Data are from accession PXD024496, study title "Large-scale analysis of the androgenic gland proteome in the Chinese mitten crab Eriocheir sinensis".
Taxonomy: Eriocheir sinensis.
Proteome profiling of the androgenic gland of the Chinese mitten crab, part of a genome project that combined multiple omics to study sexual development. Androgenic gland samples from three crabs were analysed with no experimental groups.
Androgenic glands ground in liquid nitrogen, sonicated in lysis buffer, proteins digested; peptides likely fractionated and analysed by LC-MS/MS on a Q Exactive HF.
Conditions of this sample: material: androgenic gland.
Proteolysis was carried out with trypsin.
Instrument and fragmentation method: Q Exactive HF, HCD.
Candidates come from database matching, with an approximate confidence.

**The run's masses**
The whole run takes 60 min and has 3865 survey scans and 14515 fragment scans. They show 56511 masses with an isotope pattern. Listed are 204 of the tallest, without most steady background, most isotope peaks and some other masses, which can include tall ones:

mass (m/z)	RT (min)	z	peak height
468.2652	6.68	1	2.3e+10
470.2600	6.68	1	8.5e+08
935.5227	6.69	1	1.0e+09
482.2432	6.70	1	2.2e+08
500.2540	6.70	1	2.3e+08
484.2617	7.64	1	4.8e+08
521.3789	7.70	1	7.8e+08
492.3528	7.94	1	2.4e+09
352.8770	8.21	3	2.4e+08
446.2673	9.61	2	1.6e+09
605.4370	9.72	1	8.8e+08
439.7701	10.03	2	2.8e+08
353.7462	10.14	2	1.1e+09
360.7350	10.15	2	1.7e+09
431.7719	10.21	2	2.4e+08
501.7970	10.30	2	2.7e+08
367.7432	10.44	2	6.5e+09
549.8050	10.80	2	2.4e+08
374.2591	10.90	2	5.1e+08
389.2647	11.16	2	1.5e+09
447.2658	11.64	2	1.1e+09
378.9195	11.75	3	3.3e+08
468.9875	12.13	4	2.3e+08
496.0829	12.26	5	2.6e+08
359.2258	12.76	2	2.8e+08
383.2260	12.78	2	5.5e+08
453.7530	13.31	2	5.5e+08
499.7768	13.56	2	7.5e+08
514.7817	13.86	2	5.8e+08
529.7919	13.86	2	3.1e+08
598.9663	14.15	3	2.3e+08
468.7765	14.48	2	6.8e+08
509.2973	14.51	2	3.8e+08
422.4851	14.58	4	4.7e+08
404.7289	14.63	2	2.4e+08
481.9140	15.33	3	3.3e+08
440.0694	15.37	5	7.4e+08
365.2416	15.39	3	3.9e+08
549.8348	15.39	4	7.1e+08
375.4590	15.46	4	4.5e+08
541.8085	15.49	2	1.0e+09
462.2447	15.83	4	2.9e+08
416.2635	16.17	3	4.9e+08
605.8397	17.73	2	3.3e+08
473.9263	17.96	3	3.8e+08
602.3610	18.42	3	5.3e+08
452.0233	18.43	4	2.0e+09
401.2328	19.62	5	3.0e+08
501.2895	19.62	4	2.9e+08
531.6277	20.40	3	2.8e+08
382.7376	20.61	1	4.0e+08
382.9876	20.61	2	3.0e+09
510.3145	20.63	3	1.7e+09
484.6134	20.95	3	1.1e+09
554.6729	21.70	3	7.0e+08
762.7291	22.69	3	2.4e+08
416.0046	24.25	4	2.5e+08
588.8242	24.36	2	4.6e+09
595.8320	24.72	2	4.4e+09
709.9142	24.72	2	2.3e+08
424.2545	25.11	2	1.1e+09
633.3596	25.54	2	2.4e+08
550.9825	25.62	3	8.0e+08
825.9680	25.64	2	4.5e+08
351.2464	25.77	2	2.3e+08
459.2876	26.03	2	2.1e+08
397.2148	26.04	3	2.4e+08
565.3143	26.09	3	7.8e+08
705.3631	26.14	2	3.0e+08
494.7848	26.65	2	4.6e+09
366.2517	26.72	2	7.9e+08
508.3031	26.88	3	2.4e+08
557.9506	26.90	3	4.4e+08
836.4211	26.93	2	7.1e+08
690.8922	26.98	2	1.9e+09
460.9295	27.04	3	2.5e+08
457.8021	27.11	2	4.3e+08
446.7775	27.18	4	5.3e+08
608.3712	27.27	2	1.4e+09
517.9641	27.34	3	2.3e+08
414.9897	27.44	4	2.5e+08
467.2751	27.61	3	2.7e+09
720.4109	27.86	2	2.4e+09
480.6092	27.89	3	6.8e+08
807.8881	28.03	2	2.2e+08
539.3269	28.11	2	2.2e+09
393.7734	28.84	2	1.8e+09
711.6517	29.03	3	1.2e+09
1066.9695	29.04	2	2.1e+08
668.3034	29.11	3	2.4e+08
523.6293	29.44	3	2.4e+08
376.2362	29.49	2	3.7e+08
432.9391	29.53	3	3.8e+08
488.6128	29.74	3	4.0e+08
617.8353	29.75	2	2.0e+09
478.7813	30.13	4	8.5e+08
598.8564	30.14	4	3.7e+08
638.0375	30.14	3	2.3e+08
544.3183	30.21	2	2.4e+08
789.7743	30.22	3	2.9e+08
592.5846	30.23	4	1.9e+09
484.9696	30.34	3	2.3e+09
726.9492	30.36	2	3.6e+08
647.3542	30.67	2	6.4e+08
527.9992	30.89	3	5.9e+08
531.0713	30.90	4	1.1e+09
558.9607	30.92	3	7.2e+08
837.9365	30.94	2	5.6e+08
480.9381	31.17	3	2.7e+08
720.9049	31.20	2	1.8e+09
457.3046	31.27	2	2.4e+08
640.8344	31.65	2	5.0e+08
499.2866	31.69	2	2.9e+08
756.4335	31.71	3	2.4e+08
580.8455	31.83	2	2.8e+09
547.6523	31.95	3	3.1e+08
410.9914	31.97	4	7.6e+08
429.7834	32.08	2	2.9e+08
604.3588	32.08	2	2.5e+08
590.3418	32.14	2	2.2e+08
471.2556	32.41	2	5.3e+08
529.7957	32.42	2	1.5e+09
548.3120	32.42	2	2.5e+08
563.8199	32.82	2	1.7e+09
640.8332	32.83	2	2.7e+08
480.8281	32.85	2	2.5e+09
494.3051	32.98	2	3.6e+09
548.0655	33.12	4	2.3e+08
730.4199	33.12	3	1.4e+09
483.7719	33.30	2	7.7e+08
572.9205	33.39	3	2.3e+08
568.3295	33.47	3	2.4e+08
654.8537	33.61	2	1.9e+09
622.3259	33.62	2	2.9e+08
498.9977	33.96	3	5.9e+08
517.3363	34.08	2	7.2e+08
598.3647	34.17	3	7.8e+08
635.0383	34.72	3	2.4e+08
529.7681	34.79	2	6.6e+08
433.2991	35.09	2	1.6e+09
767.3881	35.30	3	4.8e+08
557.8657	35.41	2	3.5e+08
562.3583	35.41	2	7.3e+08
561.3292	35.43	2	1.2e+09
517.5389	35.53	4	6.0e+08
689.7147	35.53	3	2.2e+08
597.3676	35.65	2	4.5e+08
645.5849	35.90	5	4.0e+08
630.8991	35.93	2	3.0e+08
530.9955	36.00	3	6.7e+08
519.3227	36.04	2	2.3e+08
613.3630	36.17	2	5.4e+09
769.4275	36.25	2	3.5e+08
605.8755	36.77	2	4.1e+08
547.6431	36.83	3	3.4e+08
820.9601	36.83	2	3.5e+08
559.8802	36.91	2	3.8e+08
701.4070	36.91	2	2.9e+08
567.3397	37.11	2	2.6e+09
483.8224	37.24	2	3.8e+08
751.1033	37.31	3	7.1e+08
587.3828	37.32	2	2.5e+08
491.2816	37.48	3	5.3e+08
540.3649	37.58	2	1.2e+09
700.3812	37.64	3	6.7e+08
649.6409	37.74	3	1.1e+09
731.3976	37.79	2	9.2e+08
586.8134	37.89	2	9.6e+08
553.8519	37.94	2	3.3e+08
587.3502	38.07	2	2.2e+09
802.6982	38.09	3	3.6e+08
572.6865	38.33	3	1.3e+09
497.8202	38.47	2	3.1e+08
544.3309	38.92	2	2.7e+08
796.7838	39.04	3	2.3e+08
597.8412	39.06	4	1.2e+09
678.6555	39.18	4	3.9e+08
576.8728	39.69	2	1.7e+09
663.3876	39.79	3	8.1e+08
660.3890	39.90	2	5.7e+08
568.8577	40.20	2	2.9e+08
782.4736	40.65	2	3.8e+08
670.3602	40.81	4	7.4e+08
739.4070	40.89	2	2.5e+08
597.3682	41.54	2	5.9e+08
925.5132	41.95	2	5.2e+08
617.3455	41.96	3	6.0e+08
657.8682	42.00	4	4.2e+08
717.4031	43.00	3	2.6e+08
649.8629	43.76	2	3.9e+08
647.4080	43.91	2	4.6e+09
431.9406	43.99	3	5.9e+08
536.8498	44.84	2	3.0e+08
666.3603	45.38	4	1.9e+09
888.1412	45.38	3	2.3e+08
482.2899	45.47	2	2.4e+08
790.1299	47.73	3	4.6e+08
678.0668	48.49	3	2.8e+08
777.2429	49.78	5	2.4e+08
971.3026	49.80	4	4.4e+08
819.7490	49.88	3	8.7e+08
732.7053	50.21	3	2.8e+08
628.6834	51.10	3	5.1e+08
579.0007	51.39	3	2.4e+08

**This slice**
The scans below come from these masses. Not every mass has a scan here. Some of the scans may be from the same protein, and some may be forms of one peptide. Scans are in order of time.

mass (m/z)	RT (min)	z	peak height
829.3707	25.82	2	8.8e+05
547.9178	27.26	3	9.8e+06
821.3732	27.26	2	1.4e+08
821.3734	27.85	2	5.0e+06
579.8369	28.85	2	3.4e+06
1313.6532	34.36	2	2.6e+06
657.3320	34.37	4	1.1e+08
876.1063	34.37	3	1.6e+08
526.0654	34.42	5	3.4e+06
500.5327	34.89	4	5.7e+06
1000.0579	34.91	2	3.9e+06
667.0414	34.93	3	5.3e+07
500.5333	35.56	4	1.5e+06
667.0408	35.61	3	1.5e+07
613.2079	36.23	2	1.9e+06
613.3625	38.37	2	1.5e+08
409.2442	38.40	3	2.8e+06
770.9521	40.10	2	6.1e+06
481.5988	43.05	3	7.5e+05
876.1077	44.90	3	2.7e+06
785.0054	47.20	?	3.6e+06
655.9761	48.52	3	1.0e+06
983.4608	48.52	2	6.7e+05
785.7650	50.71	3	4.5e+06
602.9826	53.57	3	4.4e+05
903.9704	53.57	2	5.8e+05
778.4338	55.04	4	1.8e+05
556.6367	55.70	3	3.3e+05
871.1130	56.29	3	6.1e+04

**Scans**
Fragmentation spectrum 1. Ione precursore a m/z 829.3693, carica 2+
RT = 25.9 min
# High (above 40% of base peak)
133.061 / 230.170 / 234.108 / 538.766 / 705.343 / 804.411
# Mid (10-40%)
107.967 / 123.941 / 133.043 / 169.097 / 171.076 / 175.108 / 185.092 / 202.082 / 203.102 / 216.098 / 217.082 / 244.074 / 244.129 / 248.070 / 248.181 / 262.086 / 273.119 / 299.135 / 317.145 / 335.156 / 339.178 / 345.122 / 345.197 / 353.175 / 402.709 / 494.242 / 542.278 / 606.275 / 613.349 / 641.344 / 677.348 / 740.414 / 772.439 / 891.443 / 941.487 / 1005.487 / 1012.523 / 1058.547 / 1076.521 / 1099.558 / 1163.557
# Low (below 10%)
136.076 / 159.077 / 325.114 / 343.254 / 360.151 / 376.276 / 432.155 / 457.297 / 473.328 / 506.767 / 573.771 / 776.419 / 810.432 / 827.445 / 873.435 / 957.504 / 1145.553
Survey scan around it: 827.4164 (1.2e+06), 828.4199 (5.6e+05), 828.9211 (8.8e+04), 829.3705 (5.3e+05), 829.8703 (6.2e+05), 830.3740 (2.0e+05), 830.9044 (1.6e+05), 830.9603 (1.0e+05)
Fragment matches: 133.061 -> y1 +N, 234.108 -> y2 +T, 335.156 -> y3 +T, 345.197 -> b1 +[TMT6plex]-D, 606.275 -> b3 +M[Oxidation]N, 705.343 -> b4 +V, 804.411 -> b5 +V, 891.443 -> b6 +S, 1005.487 -> b7 +N, 1076.521 -> b8 +A, 1163.557 -> b9 +S, 216.098 -> y2-18, 217.082 -> y2-17, 317.145 -> y3-18, 542.278 -> b3-64, 641.344 -> b4-64, 740.414 -> b5-64, 827.445 -> b6-64, 873.435 -> b6-18, 941.487 -> b7-64, 1012.523 -> b8-64, 1099.558 -> b9-64, 1145.553 -> b9-18, 677.348 -> a4, 776.419 -> a5, 273.119 -> internal SNA, 360.151 -> internal SNAS, 133.043 -> imm C(cam), 230.170 -> intact tag
Proposed peptides:
  [TMT6plex]-DM[Oxidation]NVVSNASC[Carbamidomethyl]TTN, probability 99%
Protein: Glyceraldehyde-3-phosphate dehydrogenase (D7RF64, Eriocheir sinensis)

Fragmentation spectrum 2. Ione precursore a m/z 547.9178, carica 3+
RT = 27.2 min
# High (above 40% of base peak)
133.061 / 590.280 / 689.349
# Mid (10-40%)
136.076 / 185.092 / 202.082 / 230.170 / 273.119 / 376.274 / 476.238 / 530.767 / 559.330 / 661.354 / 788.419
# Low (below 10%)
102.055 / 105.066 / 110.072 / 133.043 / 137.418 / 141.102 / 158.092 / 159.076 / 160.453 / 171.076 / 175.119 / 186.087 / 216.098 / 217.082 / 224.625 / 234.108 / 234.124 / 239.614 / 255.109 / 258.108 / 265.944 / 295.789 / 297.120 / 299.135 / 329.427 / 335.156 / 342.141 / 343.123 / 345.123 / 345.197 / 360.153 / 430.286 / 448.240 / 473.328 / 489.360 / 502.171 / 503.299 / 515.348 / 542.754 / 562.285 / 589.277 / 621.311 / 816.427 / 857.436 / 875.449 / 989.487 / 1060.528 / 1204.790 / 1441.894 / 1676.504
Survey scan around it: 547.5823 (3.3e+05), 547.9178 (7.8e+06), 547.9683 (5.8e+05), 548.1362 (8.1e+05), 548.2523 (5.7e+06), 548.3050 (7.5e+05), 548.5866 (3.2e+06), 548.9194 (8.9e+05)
Against scan 1, this peptide measures about 15.99 Da lighter. Shared peaks include scan 1's b1, y1, y2 and y3. Moved by the same mass: that scan's b3 to 590.280, b4 to 689.349, b5 to 788.419, b6 to 875.449, b7 to 989.487.
Fragment matches: 133.061 -> y1 +N, 234.108 -> y2 +T, 335.156 -> y3 +T, 345.197 -> b1 +[TMT6plex]-D, 476.238 -> b2 +M, 590.280 -> b3 +N, 689.349 -> b4 +V, 788.419 -> b5 +V, 875.449 -> b6 +S, 989.487 -> b7 +N, 1060.528 -> b8 +A, 216.098 -> y2-18, 217.082 -> y2-17, 857.436 -> b6-18, 448.240 -> a2, 562.285 -> a3, 661.354 -> a4, 158.092 -> internal NA-28, 159.076 -> internal AS, 186.087 -> internal NA, 202.082 -> internal SN, 255.109 -> internal SNA-18, 273.119 -> internal SNA, 360.153 -> internal SNAS, 133.043 -> imm C(cam), 230.170 -> intact tag
Proposed peptides:
  [TMT6plex]-DMNVVSNASC[Carbamidomethyl]TTN, probability 99%
Protein: Glyceraldehyde-3-phosphate dehydrogenase (D7RF64, Eriocheir sinensis)

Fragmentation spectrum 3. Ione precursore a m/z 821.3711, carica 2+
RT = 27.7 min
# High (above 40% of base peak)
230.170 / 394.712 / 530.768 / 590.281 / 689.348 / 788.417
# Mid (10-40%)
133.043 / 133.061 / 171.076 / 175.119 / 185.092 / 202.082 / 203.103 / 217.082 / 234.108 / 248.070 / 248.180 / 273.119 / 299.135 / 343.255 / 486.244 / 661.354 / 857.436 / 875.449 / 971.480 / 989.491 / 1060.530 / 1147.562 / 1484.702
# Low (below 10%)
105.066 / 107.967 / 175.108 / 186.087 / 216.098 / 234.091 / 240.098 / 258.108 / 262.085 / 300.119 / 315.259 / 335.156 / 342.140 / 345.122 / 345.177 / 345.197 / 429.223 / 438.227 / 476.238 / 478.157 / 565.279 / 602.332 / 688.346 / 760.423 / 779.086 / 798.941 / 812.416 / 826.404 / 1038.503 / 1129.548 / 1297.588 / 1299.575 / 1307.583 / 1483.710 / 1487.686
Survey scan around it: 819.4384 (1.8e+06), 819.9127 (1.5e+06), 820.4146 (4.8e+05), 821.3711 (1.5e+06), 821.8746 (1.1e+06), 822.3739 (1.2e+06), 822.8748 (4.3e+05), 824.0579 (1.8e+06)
Same neutral mass as scan 2, at another charge and at about the same time. Recurring here: that scan's b4, b5, b6, b7, b8, y1, y2 and y3.
Fragment matches: 133.061 -> y1 +N, 234.108 -> y2 +T, 335.156 -> y3 +T, 345.197 -> b1 +[TMT6plex]-D, 476.238 -> b2 +M, 590.281 -> b3 +N, 689.348 -> b4 +V, 788.417 -> b5 +V, 875.449 -> b6 +S, 989.491 -> b7 +N, 1060.530 -> b8 +A, 1147.562 -> b9 +S, 1307.583 -> b10 +C[Carbamidomethyl], 216.098 -> y2-18, 217.082 -> y2-17, 478.157 -> y4-17, 857.436 -> b6-18, 971.480 -> b7-18, 1129.548 -> b9-18, 661.354 -> a4, 760.423 -> a5, 175.108 -> internal TT-28, 185.092 -> internal TT-18, 186.087 -> internal NA, 202.082 -> internal SN, 203.103 -> internal TT, 234.091 -> internal C[Carbamidomethyl]T-28, 248.070 -> internal SC[Carbamidomethyl], 262.085 -> internal C[Carbamidomethyl]T, 273.119 -> internal SNA, 133.043 -> imm C(cam), 230.170 -> intact tag
Proposed peptides:
  [TMT6plex]-DMNVVSNASC[Carbamidomethyl]TTN, probability 99%
Protein: Glyceraldehyde-3-phosphate dehydrogenase (D7RF64, Eriocheir sinensis)

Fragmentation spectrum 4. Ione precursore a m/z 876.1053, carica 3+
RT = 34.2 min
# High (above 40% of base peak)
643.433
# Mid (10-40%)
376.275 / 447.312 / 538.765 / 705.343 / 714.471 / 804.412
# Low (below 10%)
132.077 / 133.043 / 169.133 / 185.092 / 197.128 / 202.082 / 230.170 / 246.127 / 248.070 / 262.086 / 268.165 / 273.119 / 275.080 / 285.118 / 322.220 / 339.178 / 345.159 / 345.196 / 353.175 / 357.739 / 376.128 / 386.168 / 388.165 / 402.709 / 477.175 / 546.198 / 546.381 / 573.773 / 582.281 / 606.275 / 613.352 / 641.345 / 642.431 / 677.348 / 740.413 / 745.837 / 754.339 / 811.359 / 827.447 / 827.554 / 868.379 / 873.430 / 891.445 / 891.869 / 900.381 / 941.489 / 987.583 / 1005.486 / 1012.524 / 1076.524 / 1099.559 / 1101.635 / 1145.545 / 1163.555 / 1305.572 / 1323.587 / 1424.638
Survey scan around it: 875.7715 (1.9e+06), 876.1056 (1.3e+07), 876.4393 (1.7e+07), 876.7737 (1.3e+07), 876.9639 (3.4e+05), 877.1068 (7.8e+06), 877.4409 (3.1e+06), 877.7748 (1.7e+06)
Relative to scan 1, this peptide measures about 968.57 Da heavier. Recurring here: scan 1's b1, b3, b4, b5, b6, b7, b8 and b9. Moved by the same mass: that scan's y1 to 1101.635 (y8 here).
Fragment matches: 376.275 -> y1 +K[TMT6plex], 447.312 -> y2 +A, 546.381 -> y3 +V, 643.433 -> y4 +P, 322.220 -> y4^2, 714.471 -> y5 +A, 357.739 -> y5^2, 827.554 -> y6 +L, 987.583 -> y7 +C[Carbamidomethyl], 1101.635 -> y8 +N, 345.196 -> b1 +[TMT6plex]-D, 606.275 -> b3 +M[Oxidation]N, 705.343 -> b4 +V, 804.412 -> b5 +V, 891.445 -> b6 +S, 1005.486 -> b7 +N, 1076.524 -> b8 +A, 1163.555 -> b9 +S, 1323.587 -> b10 +C[Carbamidomethyl], 1424.638 -> b11 +T, 641.345 -> b4-64, 740.413 -> b5-64, 827.447 -> b6-64, 873.430 -> b6-18, 941.489 -> b7-64, 1012.524 -> b8-64, 1099.559 -> b9-64, 1145.545 -> b9-18, 1305.572 -> b10-18, 677.348 -> a4, 169.133 -> internal PV-28, 197.128 -> internal PV, 202.082 -> internal SN, 248.070 -> internal SC[Carbamidomethyl], 262.086 -> internal M[Oxidation]N, 268.165 -> internal APV, 273.119 -> internal SNA, 275.080 -> internal NC[Carbamidomethyl], 345.159 -> internal C[Carbamidomethyl]LA, 376.128 -> internal TNC[Carbamidomethyl], 388.165 -> internal NC[Carbamidomethyl]L, 477.175 -> internal C[Carbamidomethyl]TTN, 133.043 -> imm C(cam), 230.170 -> intact tag
Proposed peptides:
  [TMT6plex]-DM[Oxidation]NVVSNASC[Carbamidomethyl]TTNC[Carbamidomethyl]LAPVAK[TMT6plex], probability 99%
Protein: Glyceraldehyde-3-phosphate dehydrogenase (D7RF64, Eriocheir sinensis)

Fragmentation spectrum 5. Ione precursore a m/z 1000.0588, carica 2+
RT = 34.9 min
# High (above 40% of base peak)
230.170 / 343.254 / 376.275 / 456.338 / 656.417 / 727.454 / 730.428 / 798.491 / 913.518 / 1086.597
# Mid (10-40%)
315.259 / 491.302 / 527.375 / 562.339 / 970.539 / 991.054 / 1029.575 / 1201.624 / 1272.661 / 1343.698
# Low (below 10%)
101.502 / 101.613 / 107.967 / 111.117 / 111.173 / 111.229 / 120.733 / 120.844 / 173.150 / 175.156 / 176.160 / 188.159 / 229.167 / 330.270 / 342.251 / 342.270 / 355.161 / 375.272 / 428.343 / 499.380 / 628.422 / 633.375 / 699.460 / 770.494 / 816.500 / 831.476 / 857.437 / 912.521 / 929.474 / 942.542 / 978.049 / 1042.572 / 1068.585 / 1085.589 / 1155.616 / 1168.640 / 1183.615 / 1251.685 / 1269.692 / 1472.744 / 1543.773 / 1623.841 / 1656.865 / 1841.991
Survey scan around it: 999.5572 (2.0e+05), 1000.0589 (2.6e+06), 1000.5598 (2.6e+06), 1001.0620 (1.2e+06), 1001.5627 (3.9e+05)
Fragment matches: 376.275 -> y1 +K[TMT6plex], 491.302 -> y2 +D, 562.339 -> y3 +A, 633.375 -> y4 +A, 730.428 -> y5 +P, 831.476 -> y6 +T, 1029.575 -> y8 +PT, 1086.597 -> y9 +G, 1201.624 -> y10 +N[Deamidated], 1272.661 -> y11 +A, 1343.698 -> y12 +A, 1472.744 -> y13 +E, 1543.773 -> y14 +A, 1656.865 -> y15 +I, 343.254 -> b1 +[TMT6plex]-I, 456.338 -> b2 +I, 527.375 -> b3 +A, 656.417 -> b4 +E, 727.454 -> b5 +A, 798.491 -> b6 +A, 913.518 -> b7 +N[Deamidated], 970.539 -> b8 +G, 1168.640 -> b10 +PT, 1269.692 -> b11 +T, 1623.841 -> b15, 1068.585 -> y9-18, 1183.615 -> y10-18, 1251.685 -> b11-18, 315.259 -> a1, 428.343 -> a2, 499.380 -> a3, 628.422 -> a4, 699.460 -> a5, 770.494 -> a6, 942.542 -> a8, 991.054 -> precursor-18^2, 355.161 -> internal PAAD, 230.170 -> intact tag
Proposed peptides:
  [TMT6plex]-IIAEAAN[Deamidated]GPTTPAADK[TMT6plex], probability 99%
Protein: glutamate dehydrogenase [NAD(P)(+)] (G3M5H4, Eriocheir sinensis)

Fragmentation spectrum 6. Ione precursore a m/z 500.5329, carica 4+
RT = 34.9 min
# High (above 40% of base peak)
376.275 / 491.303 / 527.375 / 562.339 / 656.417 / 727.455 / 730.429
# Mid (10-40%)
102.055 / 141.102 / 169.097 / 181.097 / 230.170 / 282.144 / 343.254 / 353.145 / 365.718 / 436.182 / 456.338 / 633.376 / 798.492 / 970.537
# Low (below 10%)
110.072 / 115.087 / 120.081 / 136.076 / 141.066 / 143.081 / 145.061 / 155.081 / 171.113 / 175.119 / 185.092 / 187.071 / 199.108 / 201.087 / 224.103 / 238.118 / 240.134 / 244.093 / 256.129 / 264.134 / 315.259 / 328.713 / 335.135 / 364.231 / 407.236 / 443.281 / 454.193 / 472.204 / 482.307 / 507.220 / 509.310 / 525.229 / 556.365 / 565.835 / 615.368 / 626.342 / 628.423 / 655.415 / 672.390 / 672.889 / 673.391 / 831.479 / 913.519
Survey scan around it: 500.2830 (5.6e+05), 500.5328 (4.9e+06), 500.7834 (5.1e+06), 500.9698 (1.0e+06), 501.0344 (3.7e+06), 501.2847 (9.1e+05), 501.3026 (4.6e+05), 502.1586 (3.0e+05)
Same neutral mass as scan 5, in a different charge state and at about the same time. The peaks in common include scan 5's b7, b8, y1, y2, y3, y4, y5 and y6.
Fragment matches: 376.275 -> y1 +K[TMT6plex], 491.303 -> y2 +D, 562.339 -> y3 +A, 633.376 -> y4 +A, 730.429 -> y5 +P, 365.718 -> y5^2, 831.479 -> y6 +T, 343.254 -> b1 +[TMT6plex]-I, 456.338 -> b2 +I, 527.375 -> b3 +A, 656.417 -> b4 +E, 727.455 -> b5 +A, 798.492 -> b6 +A, 913.519 -> b7 +N[Deamidated], 970.537 -> b8 +G, 615.368 -> y4-18, 407.236 -> y6-18^2, 315.259 -> a1, 628.423 -> a4, 115.087 -> internal AA-28, 141.102 -> internal PA-28, 143.081 -> internal AA, 155.081 -> internal GP, 169.097 -> internal PA, 171.113 -> internal PT-28, 181.097 -> internal PT-18, 187.071 -> internal AN[Deamidated], 199.108 -> internal PT, 201.087 -> internal AE, 238.118 -> internal GPT-18, 240.134 -> internal PAA, 244.093 -> internal AN[Deamidated]G, 256.129 -> internal GPT, 102.055 -> imm E, 230.170 -> intact tag
Proposed peptides:
  [TMT6plex]-IIAEAAN[Deamidated]GPTTPAADK[TMT6plex], probability 90%
Protein: glutamate dehydrogenase [NAD(P)(+)] (G3M5H4, Eriocheir sinensis)

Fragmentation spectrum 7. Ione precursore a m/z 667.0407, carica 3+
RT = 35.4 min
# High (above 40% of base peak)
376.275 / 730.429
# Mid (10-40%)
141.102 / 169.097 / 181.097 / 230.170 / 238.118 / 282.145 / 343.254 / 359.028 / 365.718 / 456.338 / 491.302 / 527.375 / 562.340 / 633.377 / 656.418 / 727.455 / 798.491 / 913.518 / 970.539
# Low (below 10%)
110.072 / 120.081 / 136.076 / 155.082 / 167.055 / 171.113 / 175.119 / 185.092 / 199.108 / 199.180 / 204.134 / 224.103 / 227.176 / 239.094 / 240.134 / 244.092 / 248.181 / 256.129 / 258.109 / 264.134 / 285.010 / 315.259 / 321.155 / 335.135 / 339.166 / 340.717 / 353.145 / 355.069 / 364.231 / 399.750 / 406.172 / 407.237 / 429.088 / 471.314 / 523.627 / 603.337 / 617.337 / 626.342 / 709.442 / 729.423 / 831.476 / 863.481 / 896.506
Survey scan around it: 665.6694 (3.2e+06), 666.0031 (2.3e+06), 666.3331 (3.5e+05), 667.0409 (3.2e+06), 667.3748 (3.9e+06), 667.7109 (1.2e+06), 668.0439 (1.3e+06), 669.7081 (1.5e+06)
Same neutral mass as scan 6, at another charge. Recurring here: that scan's b8, y1, y2, y3, y4, y5, y5^2 and y6.
Fragment matches: 376.275 -> y1 +K[TMT6plex], 491.302 -> y2 +D, 562.340 -> y3 +A, 633.377 -> y4 +A, 730.429 -> y5 +P, 365.718 -> y5^2, 831.476 -> y6 +T, 343.254 -> b1 +[TMT6plex]-I, 456.338 -> b2 +I, 527.375 -> b3 +A, 656.418 -> b4 +E, 727.455 -> b5 +A, 798.491 -> b6 +A, 913.518 -> b7 +N[Deamidated], 970.539 -> b8 +G, 407.237 -> y6-18^2, 709.442 -> b5-18, 315.259 -> a1, 141.102 -> internal PA-28, 155.082 -> internal GP, 169.097 -> internal PA, 171.113 -> internal PT-28, 181.097 -> internal PT-18, 199.108 -> internal PT, 238.118 -> internal GPT-18, 240.134 -> internal PAA, 244.092 -> internal AN[Deamidated]G, 256.129 -> internal GPT, 258.109 -> internal AAN[Deamidated], 230.170 -> intact tag
Proposed peptides:
  [TMT6plex]-IIAEAAN[Deamidated]GPTTPAADK[TMT6plex], probability 99%
Protein: glutamate dehydrogenase [NAD(P)(+)] (G3M5H4, Eriocheir sinensis)

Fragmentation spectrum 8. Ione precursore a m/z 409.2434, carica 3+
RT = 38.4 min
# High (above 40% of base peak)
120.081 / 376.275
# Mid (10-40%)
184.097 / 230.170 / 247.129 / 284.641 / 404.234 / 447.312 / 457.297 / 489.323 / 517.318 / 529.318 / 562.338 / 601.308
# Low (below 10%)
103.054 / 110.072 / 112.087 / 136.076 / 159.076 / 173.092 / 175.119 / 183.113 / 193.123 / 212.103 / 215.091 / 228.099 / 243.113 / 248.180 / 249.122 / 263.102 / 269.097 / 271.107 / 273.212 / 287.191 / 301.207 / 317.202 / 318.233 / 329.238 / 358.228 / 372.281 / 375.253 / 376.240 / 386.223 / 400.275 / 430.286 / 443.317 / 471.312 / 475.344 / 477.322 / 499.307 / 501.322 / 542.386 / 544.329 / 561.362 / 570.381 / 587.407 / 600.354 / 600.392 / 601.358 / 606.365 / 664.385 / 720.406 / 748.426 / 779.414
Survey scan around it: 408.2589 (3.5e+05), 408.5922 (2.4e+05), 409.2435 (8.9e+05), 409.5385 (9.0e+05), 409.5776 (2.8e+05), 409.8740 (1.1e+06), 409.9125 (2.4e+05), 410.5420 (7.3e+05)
Fragment matches: 376.275 -> y1 +K[TMT6plex], 447.312 -> y2 +A, 562.338 -> y3 +D, 317.202 -> b1 +[TMT6plex]-S, 404.234 -> b2 +S, 517.318 -> b3 +I, 664.385 -> b4 +F, 779.414 -> b5 +D, 430.286 -> y2-17, 544.329 -> y3-18, 386.223 -> b2-18, 499.307 -> b3-18, 376.240 -> a2, 489.323 -> a3, 263.102 -> internal FD, 120.081 -> imm F, 230.170 -> intact tag
Proposed peptides:
  [TMT6plex]-SSIFDAK[TMT6plex], probability 99%
Protein: Glyceraldehyde-3-phosphate dehydrogenase (D7RF64, Eriocheir sinensis)

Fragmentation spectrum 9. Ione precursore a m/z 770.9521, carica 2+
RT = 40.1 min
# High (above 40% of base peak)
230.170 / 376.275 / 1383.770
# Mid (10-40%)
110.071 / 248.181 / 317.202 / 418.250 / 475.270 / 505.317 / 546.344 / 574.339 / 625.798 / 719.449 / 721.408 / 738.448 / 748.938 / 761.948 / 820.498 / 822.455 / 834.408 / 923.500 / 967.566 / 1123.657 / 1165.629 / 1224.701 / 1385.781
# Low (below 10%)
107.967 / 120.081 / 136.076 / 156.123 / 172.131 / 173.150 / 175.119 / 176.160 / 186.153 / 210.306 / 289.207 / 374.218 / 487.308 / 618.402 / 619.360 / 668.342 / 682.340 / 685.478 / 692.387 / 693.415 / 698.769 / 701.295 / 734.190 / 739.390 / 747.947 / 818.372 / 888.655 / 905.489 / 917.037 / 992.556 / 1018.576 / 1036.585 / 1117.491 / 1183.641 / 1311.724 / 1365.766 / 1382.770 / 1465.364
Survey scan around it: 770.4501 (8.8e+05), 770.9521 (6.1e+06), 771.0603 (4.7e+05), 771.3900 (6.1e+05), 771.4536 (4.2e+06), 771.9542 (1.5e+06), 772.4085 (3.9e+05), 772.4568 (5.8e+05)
Fragment matches: 376.275 -> y1 +K[TMT6plex], 505.317 -> y2 +E, 618.402 -> y3 +I, 719.449 -> y4 +T, 820.498 -> y5 +T, 967.566 -> y6 +F, 1123.657 -> y8 +GV, 1224.701 -> y9 +T, 317.202 -> b1 +[TMT6plex]-S, 418.250 -> b2 +T, 475.270 -> b3 +G, 574.339 -> b4 +V, 721.408 -> b5 +F, 822.455 -> b6 +T, 923.500 -> b7 +T, 1036.585 -> b8 +I, 1165.629 -> b9 +E, 487.308 -> y2-18, 905.489 -> b7-18, 1018.576 -> b8-18, 289.207 -> a1, 546.344 -> a4, 693.415 -> a5, 761.948 -> precursor-18^2, 120.081 -> imm F, 230.170 -> intact tag
Proposed peptides:
  [TMT6plex]-STGVFTTIEK[TMT6plex], probability 99%
Protein: Glyceraldehyde-3-phosphate dehydrogenase (D7RF64, Eriocheir sinensis)

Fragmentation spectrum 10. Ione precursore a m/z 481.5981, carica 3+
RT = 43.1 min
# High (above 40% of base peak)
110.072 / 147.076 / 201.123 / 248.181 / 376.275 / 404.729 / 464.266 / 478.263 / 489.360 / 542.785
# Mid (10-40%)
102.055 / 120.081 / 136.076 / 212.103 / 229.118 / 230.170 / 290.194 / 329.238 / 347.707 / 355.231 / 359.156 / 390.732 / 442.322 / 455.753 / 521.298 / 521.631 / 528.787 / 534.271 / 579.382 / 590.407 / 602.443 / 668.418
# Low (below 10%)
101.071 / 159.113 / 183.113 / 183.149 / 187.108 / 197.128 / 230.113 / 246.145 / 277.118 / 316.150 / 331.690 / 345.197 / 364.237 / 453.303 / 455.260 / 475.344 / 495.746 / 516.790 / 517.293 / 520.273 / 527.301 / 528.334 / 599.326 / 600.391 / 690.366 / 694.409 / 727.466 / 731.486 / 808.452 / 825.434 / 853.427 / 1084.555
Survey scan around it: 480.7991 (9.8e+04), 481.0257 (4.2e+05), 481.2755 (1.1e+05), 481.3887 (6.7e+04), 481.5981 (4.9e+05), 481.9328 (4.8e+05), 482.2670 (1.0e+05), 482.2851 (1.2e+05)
Fragment matches: 147.076 -> y1 +Q, 246.145 -> y2 +V, 329.238 -> b1 +[TMT6plex]-V, 442.322 -> b2 +L, 579.382 -> b3 +H, 290.194 -> b3^2, 694.409 -> b4 +D, 347.707 -> b4^2, 808.452 -> b5 +N, 404.729 -> b5^2, 478.263 -> b6^2 +F, 1084.555 -> b7 +E, 542.785 -> b7^2, 599.326 -> b8^2 +I, 229.118 -> y2-17, 534.271 -> b7-17^2, 277.118 -> internal FE, 101.071 -> imm Q, 102.055 -> imm E, 110.072 -> imm H, 120.081 -> imm F, 230.170 -> intact tag
Proposed peptides:
  [TMT6plex]-VLHDNFEIVQ, probability 99%
Protein: Glyceraldehyde-3-phosphate dehydrogenase (D7RF64, Eriocheir sinensis)

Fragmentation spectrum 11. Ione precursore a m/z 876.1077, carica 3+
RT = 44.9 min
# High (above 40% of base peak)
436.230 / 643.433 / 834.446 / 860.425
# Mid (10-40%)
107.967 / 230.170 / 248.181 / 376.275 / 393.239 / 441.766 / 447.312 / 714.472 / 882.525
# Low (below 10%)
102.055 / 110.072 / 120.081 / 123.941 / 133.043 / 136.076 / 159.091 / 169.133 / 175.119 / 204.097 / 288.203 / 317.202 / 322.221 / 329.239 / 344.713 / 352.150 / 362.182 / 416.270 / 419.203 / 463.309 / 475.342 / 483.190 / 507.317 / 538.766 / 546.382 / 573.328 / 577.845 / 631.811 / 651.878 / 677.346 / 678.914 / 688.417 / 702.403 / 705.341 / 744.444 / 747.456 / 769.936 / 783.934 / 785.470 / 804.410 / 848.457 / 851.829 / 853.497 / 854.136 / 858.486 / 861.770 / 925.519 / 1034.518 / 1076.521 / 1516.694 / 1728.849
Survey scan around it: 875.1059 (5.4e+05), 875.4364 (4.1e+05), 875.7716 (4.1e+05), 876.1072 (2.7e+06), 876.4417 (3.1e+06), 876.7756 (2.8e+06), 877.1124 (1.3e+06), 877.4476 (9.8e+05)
The same precursor as scan 4, but 11 min later. The peaks in common include scan 4's b5, b8, y1, y2, y3, y4, y4^2 and y5.
Fragment matches: 376.275 -> y1 +K[TMT6plex], 447.312 -> y2 +A, 546.382 -> y3 +V, 643.433 -> y4 +P, 322.221 -> y4^2, 714.472 -> y5 +A, 705.341 -> b4, 804.410 -> b5 +V, 1076.521 -> b8 +SNA, 317.202 -> a1, 677.346 -> a4, 133.043 -> imm C(cam), 230.170 -> intact tag
Proposed peptides:
  [TMT6plex]-DM[Oxidation]NVVSNASC[Carbamidomethyl]TTNC[Carbamidomethyl]LAPVAK[TMT6plex], probability 90%
Protein: Glyceraldehyde-3-phosphate dehydrogenase (D7RF64, Eriocheir sinensis)

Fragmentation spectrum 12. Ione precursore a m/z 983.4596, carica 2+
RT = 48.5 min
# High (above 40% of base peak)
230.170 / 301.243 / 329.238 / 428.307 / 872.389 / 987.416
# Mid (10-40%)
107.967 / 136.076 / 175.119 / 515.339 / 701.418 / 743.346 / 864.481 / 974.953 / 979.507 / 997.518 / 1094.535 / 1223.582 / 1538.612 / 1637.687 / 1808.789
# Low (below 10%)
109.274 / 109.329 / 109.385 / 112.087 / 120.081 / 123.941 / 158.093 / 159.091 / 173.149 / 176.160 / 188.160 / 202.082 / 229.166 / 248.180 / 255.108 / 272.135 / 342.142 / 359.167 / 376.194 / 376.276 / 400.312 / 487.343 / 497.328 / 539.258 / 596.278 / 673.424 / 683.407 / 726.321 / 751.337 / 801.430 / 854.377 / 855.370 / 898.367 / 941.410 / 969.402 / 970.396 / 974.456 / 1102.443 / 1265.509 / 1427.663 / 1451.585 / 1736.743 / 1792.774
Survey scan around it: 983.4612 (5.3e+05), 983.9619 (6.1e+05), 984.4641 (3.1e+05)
Fragment matches: 175.119 -> y1 +R, 376.194 -> y3 +SN, 539.258 -> y4 +Y, 596.278 -> y5 +G, 743.346 -> y6 +F, 872.389 -> y7 +E, 987.416 -> y8 +N[Deamidated], 1102.443 -> y9 +D, 1265.509 -> y10 +Y, 1451.585 -> y11 +W, 1538.612 -> y12 +S, 1637.687 -> y13 +V, 329.238 -> b1 +[TMT6plex]-V, 428.307 -> b2 +V, 515.339 -> b3 +S, 701.418 -> b4 +W, 864.481 -> b5 +Y, 979.507 -> b6 +D, 1094.535 -> b7 +N[Deamidated], 1223.582 -> b8 +E, 1427.663 -> b10 +FG, 158.093 -> y1-17, 272.135 -> y2-17, 359.167 -> y3-17, 726.321 -> y6-17, 854.377 -> y7-18, 855.370 -> y7-17, 969.402 -> y8-18, 970.396 -> y8-17, 497.328 -> b3-18, 683.407 -> b4-18, 301.243 -> a1, 400.312 -> a2, 487.343 -> a3, 673.424 -> a4, 974.456 -> precursor-18^2, 974.953 -> precursor-17^2, 202.082 -> internal SN, 112.087 -> imm R-17, 120.081 -> imm F, 136.076 -> imm Y, 159.091 -> imm W, 230.170 -> intact tag
Proposed peptides:
  [TMT6plex]-VVSWYDN[Deamidated]EFGYSNR, probability 99%
Protein: Glyceraldehyde-3-phosphate dehydrogenase (D7RF64, Eriocheir sinensis)

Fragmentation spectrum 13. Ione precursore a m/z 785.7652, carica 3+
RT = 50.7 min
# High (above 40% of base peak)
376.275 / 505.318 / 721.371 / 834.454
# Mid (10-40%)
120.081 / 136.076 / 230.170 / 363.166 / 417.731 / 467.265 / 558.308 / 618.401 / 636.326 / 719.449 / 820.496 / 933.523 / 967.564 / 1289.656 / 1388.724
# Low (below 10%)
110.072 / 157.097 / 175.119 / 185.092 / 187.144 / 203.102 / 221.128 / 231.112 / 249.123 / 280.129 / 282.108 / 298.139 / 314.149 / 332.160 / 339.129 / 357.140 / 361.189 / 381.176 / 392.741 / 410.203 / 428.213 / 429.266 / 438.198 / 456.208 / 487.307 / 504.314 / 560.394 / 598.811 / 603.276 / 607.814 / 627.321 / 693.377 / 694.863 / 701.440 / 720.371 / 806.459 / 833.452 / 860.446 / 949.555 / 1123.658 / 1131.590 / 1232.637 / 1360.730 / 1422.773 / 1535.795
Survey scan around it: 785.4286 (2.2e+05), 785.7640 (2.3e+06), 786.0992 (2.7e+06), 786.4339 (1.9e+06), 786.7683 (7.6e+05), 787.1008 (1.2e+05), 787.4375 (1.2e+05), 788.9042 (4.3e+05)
Relative to scan 9, this peptide measures about 814.38 Da heavier. Recurring here: that scan's y1, y2, y3, y4, y5, y6 and y8. Shifted by that mass: that scan's b1 to 1131.590 (b9 here), b2 to 1232.637 (b10 here), b3 to 1289.656 (b11 here), b4 to 1388.724 (b12 here), b5 to 1535.795 (b13 here).
Fragment matches: 376.275 -> y1 +K[TMT6plex], 505.318 -> y2 +E, 618.401 -> y3 +I, 719.449 -> y4 +T, 820.496 -> y5 +T, 967.564 -> y6 +F, 1123.658 -> y8 +GV, 1422.773 -> y11 +E[Dehydrated]ST, 429.266 -> b3 +[TMT6plex]-AGA, 558.308 -> b4 +E, 721.371 -> b5 +Y, 834.454 -> b6 +I, 933.523 -> b7 +V, 1131.590 -> b9 +E[Dehydrated]S, 1232.637 -> b10 +T, 1289.656 -> b11 +G, 1388.724 -> b12 +V, 1535.795 -> b13 +F, 487.307 -> y2-18, 701.440 -> y4-18, 949.555 -> y6-18, 693.377 -> a5, 806.459 -> a6, 1360.730 -> a12, 157.097 -> internal GV, 185.092 -> internal TT-18, 203.102 -> internal TT, 221.128 -> internal FT-28, 231.112 -> internal FT-18, 249.123 -> internal FT, 280.129 -> internal VE[Dehydrated]S-18, 298.139 -> internal VE[Dehydrated]S, 357.140 -> internal E[Dehydrated]STG, 120.081 -> imm F, 136.076 -> imm Y, 230.170 -> intact tag
Proposed peptides:
  [TMT6plex]-AGAEYIVE[Dehydrated]STGVFTTIEK[TMT6plex], probability 55%
  [TMT6plex]-AGAEYIVES[Dehydrated]TGVFTTIEK[TMT6plex], probability 30%
  [TMT6plex]-AGAEYIVEST[Dehydrated]GVFTTIEK[TMT6plex], probability 5%
The site of the modification is ambiguous.
Protein: Glyceraldehyde-3-phosphate dehydrogenase (D7RF64, Eriocheir sinensis)

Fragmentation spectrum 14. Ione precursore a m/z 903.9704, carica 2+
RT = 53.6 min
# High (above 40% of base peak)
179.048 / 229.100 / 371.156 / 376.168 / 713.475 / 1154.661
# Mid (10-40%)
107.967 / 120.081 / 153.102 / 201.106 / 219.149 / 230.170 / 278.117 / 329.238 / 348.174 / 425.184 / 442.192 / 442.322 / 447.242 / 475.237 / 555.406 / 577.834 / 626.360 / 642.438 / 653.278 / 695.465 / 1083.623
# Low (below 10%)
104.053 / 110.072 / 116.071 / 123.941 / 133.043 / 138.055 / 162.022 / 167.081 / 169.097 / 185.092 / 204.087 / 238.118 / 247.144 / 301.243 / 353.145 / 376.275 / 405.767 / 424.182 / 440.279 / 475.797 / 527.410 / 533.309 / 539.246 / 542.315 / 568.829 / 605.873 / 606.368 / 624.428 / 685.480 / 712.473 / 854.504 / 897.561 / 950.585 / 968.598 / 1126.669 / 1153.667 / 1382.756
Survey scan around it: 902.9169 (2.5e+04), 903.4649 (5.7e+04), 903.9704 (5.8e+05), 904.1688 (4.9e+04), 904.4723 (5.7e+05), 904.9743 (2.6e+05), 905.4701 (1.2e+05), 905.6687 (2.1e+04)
Fragment matches: 179.048 -> y1 +C[Carbamidomethyl], 278.117 -> y2 +V, 425.184 -> y3 +F, 653.278 -> y5 +PM, 329.238 -> b1 +[TMT6plex]-V, 442.322 -> b2 +I, 555.406 -> b3 +I, 642.438 -> b4 +S, 713.475 -> b5 +A, 897.561 -> b7 +PS, 968.598 -> b8 +A, 1083.623 -> b9 +D, 1154.661 -> b10 +A, 1382.756 -> b12 +PM, 624.428 -> b4-18, 695.465 -> b5-18, 950.585 -> b8-18, 301.243 -> a1, 527.410 -> a3, 685.480 -> a5, 1126.669 -> a10, 167.081 -> internal PS-18, 169.097 -> internal AP, 185.092 -> internal PS, 201.106 -> internal PM-28, 219.149 -> internal FV-28, 229.100 -> internal PM, 247.144 -> internal FV, 371.156 -> internal PSAD, 376.168 -> internal PMF, 442.192 -> internal PSADA, 475.237 -> internal PMFV, 539.246 -> internal PSADAP, 104.053 -> imm M, 120.081 -> imm F, 133.043 -> imm C(cam), 230.170 -> intact tag
Proposed peptides:
  [TMT6plex]-VIISAPSADAPMFVC[Carbamidomethyl], probability 99%
Protein: Glyceraldehyde-3-phosphate dehydrogenase (D7RF64, Eriocheir sinensis)

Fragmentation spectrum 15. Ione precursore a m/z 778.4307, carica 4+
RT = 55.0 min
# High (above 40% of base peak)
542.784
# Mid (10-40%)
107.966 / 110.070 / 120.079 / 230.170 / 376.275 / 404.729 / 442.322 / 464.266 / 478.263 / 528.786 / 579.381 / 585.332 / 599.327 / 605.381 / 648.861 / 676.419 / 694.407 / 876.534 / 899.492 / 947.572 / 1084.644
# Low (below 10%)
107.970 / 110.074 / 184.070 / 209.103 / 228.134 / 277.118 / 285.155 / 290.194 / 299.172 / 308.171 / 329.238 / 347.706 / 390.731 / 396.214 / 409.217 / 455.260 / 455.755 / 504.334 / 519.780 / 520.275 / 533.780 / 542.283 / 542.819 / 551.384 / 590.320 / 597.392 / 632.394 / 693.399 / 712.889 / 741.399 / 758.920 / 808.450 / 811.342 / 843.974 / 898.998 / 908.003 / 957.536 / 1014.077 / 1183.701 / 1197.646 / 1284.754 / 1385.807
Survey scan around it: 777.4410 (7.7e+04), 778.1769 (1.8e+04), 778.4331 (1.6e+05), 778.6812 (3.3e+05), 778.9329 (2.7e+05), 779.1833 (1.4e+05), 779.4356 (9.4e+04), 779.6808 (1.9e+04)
Against scan 10, this peptide measures about 1667.92 Da heavier. Shared peaks include scan 10's b3^2, b4, b4^2, b5, b5^2, b6^2, b7^2 and b8^2.
Fragment matches: 376.275 -> y1 +K[TMT6plex], 504.334 -> y2 +Q, 605.381 -> y3 +T, 676.419 -> y4 +A, 876.534 -> y6 +VT, 947.572 -> y7 +A, 542.819 -> y8^2 +H, 1183.701 -> y9 +V, 1284.754 -> y10 +T, 693.399 -> y11^2 +T, 758.920 -> y12^2 +M, 843.974 -> y14^2 +GL, 908.003 -> y15^2 +Q, 957.536 -> y16^2 +V, 1014.077 -> y17^2 +I, 329.238 -> b1 +[TMT6plex]-V, 442.322 -> b2 +L, 579.381 -> b3 +H, 290.194 -> b3^2, 694.407 -> b4 +D, 347.706 -> b4^2, 808.450 -> b5 +N, 404.729 -> b5^2, 478.263 -> b6^2 +F, 542.784 -> b7^2 +E, 1197.646 -> b8 +I, 599.327 -> b8^2, 648.861 -> b9^2 +V, 712.889 -> b10^2 +Q, 741.399 -> b11^2 +G, 898.998 -> y15-18^2, 899.492 -> y15-17^2, 396.214 -> b5-17^2, 533.780 -> b7-18^2, 590.320 -> b8-18^2, 551.384 -> a3, 209.103 -> internal HA, 228.134 -> internal VQ, 277.118 -> internal FE, 285.155 -> internal VQG, 299.172 -> internal QGL, 308.171 -> internal VHA, 409.217 -> internal TVHA, 110.070 -> imm H, 120.079 -> imm F, 230.170 -> intact tag
Proposed peptides:
  [TMT6plex]-VLHDNFEIVQGLMTTVHAVTATQK[TMT6plex], probability 99%
Protein: Glyceraldehyde-3-phosphate dehydrogenase (D7RF64, Eriocheir sinensis)

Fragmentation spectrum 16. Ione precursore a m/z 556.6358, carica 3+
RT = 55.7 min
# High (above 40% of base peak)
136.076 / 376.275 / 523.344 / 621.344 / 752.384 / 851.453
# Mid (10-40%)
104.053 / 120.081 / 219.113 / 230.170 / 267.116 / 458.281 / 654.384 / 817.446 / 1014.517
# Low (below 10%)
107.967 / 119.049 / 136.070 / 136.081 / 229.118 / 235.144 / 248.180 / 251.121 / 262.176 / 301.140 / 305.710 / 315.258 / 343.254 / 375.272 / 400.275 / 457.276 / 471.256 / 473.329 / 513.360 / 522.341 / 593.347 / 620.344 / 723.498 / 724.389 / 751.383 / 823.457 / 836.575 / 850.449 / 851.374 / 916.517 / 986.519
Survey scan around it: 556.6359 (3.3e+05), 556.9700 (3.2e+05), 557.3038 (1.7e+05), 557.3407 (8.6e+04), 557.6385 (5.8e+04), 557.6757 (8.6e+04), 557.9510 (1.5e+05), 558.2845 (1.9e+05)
Fragment matches: 376.275 -> y1 +K[TMT6plex], 523.344 -> y2 +F, 262.176 -> y2^2, 654.384 -> y3 +M, 817.446 -> y4 +Y, 916.517 -> y5 +V, 343.254 -> b1 +[TMT6plex]-L, 458.281 -> b2 +D, 621.344 -> b3 +Y, 752.384 -> b4 +M, 851.453 -> b5 +V, 1014.517 -> b6 +Y, 315.258 -> a1, 593.347 -> a3, 724.389 -> a4, 823.457 -> a5, 986.519 -> a6, 104.053 -> imm M, 120.081 -> imm F, 136.076 -> imm Y, 230.170 -> intact tag
Proposed peptides:
  [TMT6plex]-LDYMVYMFK[TMT6plex], probability 99%
Protein: Glyceraldehyde-3-phosphate dehydrogenase (D7RF64, Eriocheir sinensis)

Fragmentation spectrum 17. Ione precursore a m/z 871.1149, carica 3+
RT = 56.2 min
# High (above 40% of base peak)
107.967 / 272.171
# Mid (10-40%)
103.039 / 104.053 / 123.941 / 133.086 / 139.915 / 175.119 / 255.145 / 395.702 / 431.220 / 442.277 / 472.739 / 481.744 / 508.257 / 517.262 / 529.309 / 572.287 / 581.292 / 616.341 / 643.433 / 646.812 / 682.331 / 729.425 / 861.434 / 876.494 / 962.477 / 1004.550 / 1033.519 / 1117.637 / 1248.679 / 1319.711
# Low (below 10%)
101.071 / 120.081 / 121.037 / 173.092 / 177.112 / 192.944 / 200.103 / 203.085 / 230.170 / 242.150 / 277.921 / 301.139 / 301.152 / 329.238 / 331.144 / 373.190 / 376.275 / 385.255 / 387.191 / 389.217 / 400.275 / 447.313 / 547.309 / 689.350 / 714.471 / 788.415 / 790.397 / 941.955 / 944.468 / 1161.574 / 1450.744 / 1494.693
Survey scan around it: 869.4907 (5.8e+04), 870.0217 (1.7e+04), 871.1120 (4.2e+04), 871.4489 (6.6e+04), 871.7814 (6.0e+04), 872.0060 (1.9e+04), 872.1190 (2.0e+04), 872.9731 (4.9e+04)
Fragment matches: 376.275 -> y1 +K[TMT6plex], 447.313 -> y2 +A, 643.433 -> y4 +PV, 714.471 -> y5 +A, 689.350 -> b4, 788.415 -> b5 +V, 104.053 -> imm M, 230.170 -> intact tag
Proposed peptides:
  [TMT6plex]-DMNVVSNASC[Carbamidomethyl]TTNC[Carbamidomethyl]LAPVAK[TMT6plex] isolated at M+1, probability 55%
Protein: Glyceraldehyde-3-phosphate dehydrogenase (D7RF64, Eriocheir sinensis), if the peptide is right

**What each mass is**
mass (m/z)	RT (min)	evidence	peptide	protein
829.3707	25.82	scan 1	[TMT6plex]-DM[Oxidation]NVVSNASC[Carbamidomethyl]TTN	Glyceraldehyde-3-phosphate dehydrogenase (D7RF64)
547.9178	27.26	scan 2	[TMT6plex]-DMNVVSNASC[Carbamidomethyl]TTN	Glyceraldehyde-3-phosphate dehydrogenase (D7RF64)
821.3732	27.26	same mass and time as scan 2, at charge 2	[TMT6plex]-DMNVVSNASC[Carbamidomethyl]TTN	Glyceraldehyde-3-phosphate dehydrogenase (D7RF64)
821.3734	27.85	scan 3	[TMT6plex]-DMNVVSNASC[Carbamidomethyl]TTN	Glyceraldehyde-3-phosphate dehydrogenase (D7RF64)
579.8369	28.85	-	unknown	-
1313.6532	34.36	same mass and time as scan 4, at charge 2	[TMT6plex]-DM[Oxidation]NVVSNASC[Carbamidomethyl]TTNC[Carbamidomethyl]LAPVAK[TMT6plex]	Glyceraldehyde-3-phosphate dehydrogenase (D7RF64)
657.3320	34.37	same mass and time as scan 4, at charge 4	[TMT6plex]-DM[Oxidation]NVVSNASC[Carbamidomethyl]TTNC[Carbamidomethyl]LAPVAK[TMT6plex]	Glyceraldehyde-3-phosphate dehydrogenase (D7RF64)
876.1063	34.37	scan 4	[TMT6plex]-DM[Oxidation]NVVSNASC[Carbamidomethyl]TTNC[Carbamidomethyl]LAPVAK[TMT6plex]	Glyceraldehyde-3-phosphate dehydrogenase (D7RF64)
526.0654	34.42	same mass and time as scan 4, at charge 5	[TMT6plex]-DM[Oxidation]NVVSNASC[Carbamidomethyl]TTNC[Carbamidomethyl]LAPVAK[TMT6plex]	Glyceraldehyde-3-phosphate dehydrogenase (D7RF64)
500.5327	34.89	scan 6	[TMT6plex]-IIAEAAN[Deamidated]GPTTPAADK[TMT6plex]	glutamate dehydrogenase [NAD(P)(+)] (G3M5H4)
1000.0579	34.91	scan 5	[TMT6plex]-IIAEAAN[Deamidated]GPTTPAADK[TMT6plex]	glutamate dehydrogenase [NAD(P)(+)] (G3M5H4)
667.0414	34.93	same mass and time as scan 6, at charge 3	[TMT6plex]-IIAEAAN[Deamidated]GPTTPAADK[TMT6plex]	glutamate dehydrogenase [NAD(P)(+)] (G3M5H4)
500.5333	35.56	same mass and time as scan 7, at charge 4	[TMT6plex]-IIAEAAN[Deamidated]GPTTPAADK[TMT6plex]	glutamate dehydrogenase [NAD(P)(+)] (G3M5H4)
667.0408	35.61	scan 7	[TMT6plex]-IIAEAAN[Deamidated]GPTTPAADK[TMT6plex]	glutamate dehydrogenase [NAD(P)(+)] (G3M5H4)
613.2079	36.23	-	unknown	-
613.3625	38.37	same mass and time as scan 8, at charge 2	[TMT6plex]-SSIFDAK[TMT6plex]	Glyceraldehyde-3-phosphate dehydrogenase (D7RF64)
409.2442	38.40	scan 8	[TMT6plex]-SSIFDAK[TMT6plex]	Glyceraldehyde-3-phosphate dehydrogenase (D7RF64)
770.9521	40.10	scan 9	[TMT6plex]-STGVFTTIEK[TMT6plex]	Glyceraldehyde-3-phosphate dehydrogenase (D7RF64)
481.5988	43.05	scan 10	[TMT6plex]-VLHDNFEIVQ	Glyceraldehyde-3-phosphate dehydrogenase (D7RF64)
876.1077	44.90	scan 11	[TMT6plex]-DM[Oxidation]NVVSNASC[Carbamidomethyl]TTNC[Carbamidomethyl]LAPVAK[TMT6plex]	Glyceraldehyde-3-phosphate dehydrogenase (D7RF64)
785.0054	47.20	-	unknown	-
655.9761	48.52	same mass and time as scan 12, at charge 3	[TMT6plex]-VVSWYDN[Deamidated]EFGYSNR	Glyceraldehyde-3-phosphate dehydrogenase (D7RF64)
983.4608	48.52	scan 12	[TMT6plex]-VVSWYDN[Deamidated]EFGYSNR	Glyceraldehyde-3-phosphate dehydrogenase (D7RF64)
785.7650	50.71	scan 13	[TMT6plex]-AGAEYIVE[Dehydrated]STGVFTTIEK[TMT6plex] (site uncertain)	Glyceraldehyde-3-phosphate dehydrogenase (D7RF64)
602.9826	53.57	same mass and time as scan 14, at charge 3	[TMT6plex]-VIISAPSADAPMFVC[Carbamidomethyl]	Glyceraldehyde-3-phosphate dehydrogenase (D7RF64)
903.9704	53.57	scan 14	[TMT6plex]-VIISAPSADAPMFVC[Carbamidomethyl]	Glyceraldehyde-3-phosphate dehydrogenase (D7RF64)
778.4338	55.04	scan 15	[TMT6plex]-VLHDNFEIVQGLMTTVHAVTATQK[TMT6plex]	Glyceraldehyde-3-phosphate dehydrogenase (D7RF64)
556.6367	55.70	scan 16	[TMT6plex]-LDYMVYMFK[TMT6plex]	Glyceraldehyde-3-phosphate dehydrogenase (D7RF64)
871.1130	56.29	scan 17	[TMT6plex]-DMNVVSNASC[Carbamidomethyl]TTNC[Carbamidomethyl]LAPVAK[TMT6plex] isolated at M+1 (uncertain)	Glyceraldehyde-3-phosphate dehydrogenase (D7RF64), if the peptide is right

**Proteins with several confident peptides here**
- Scans 1, 2, 3, 4, 8, 9, 10, 11, 12, 13, 14, 15 and 16: 10 peptides of Glyceraldehyde-3-phosphate dehydrogenase (D7RF64, Eriocheir sinensis). These scans cover residues 37-45, 87-104, 116-130, 140-183, 289-295 and 307-320 of its 333 residues. Scan 17 may belong here too.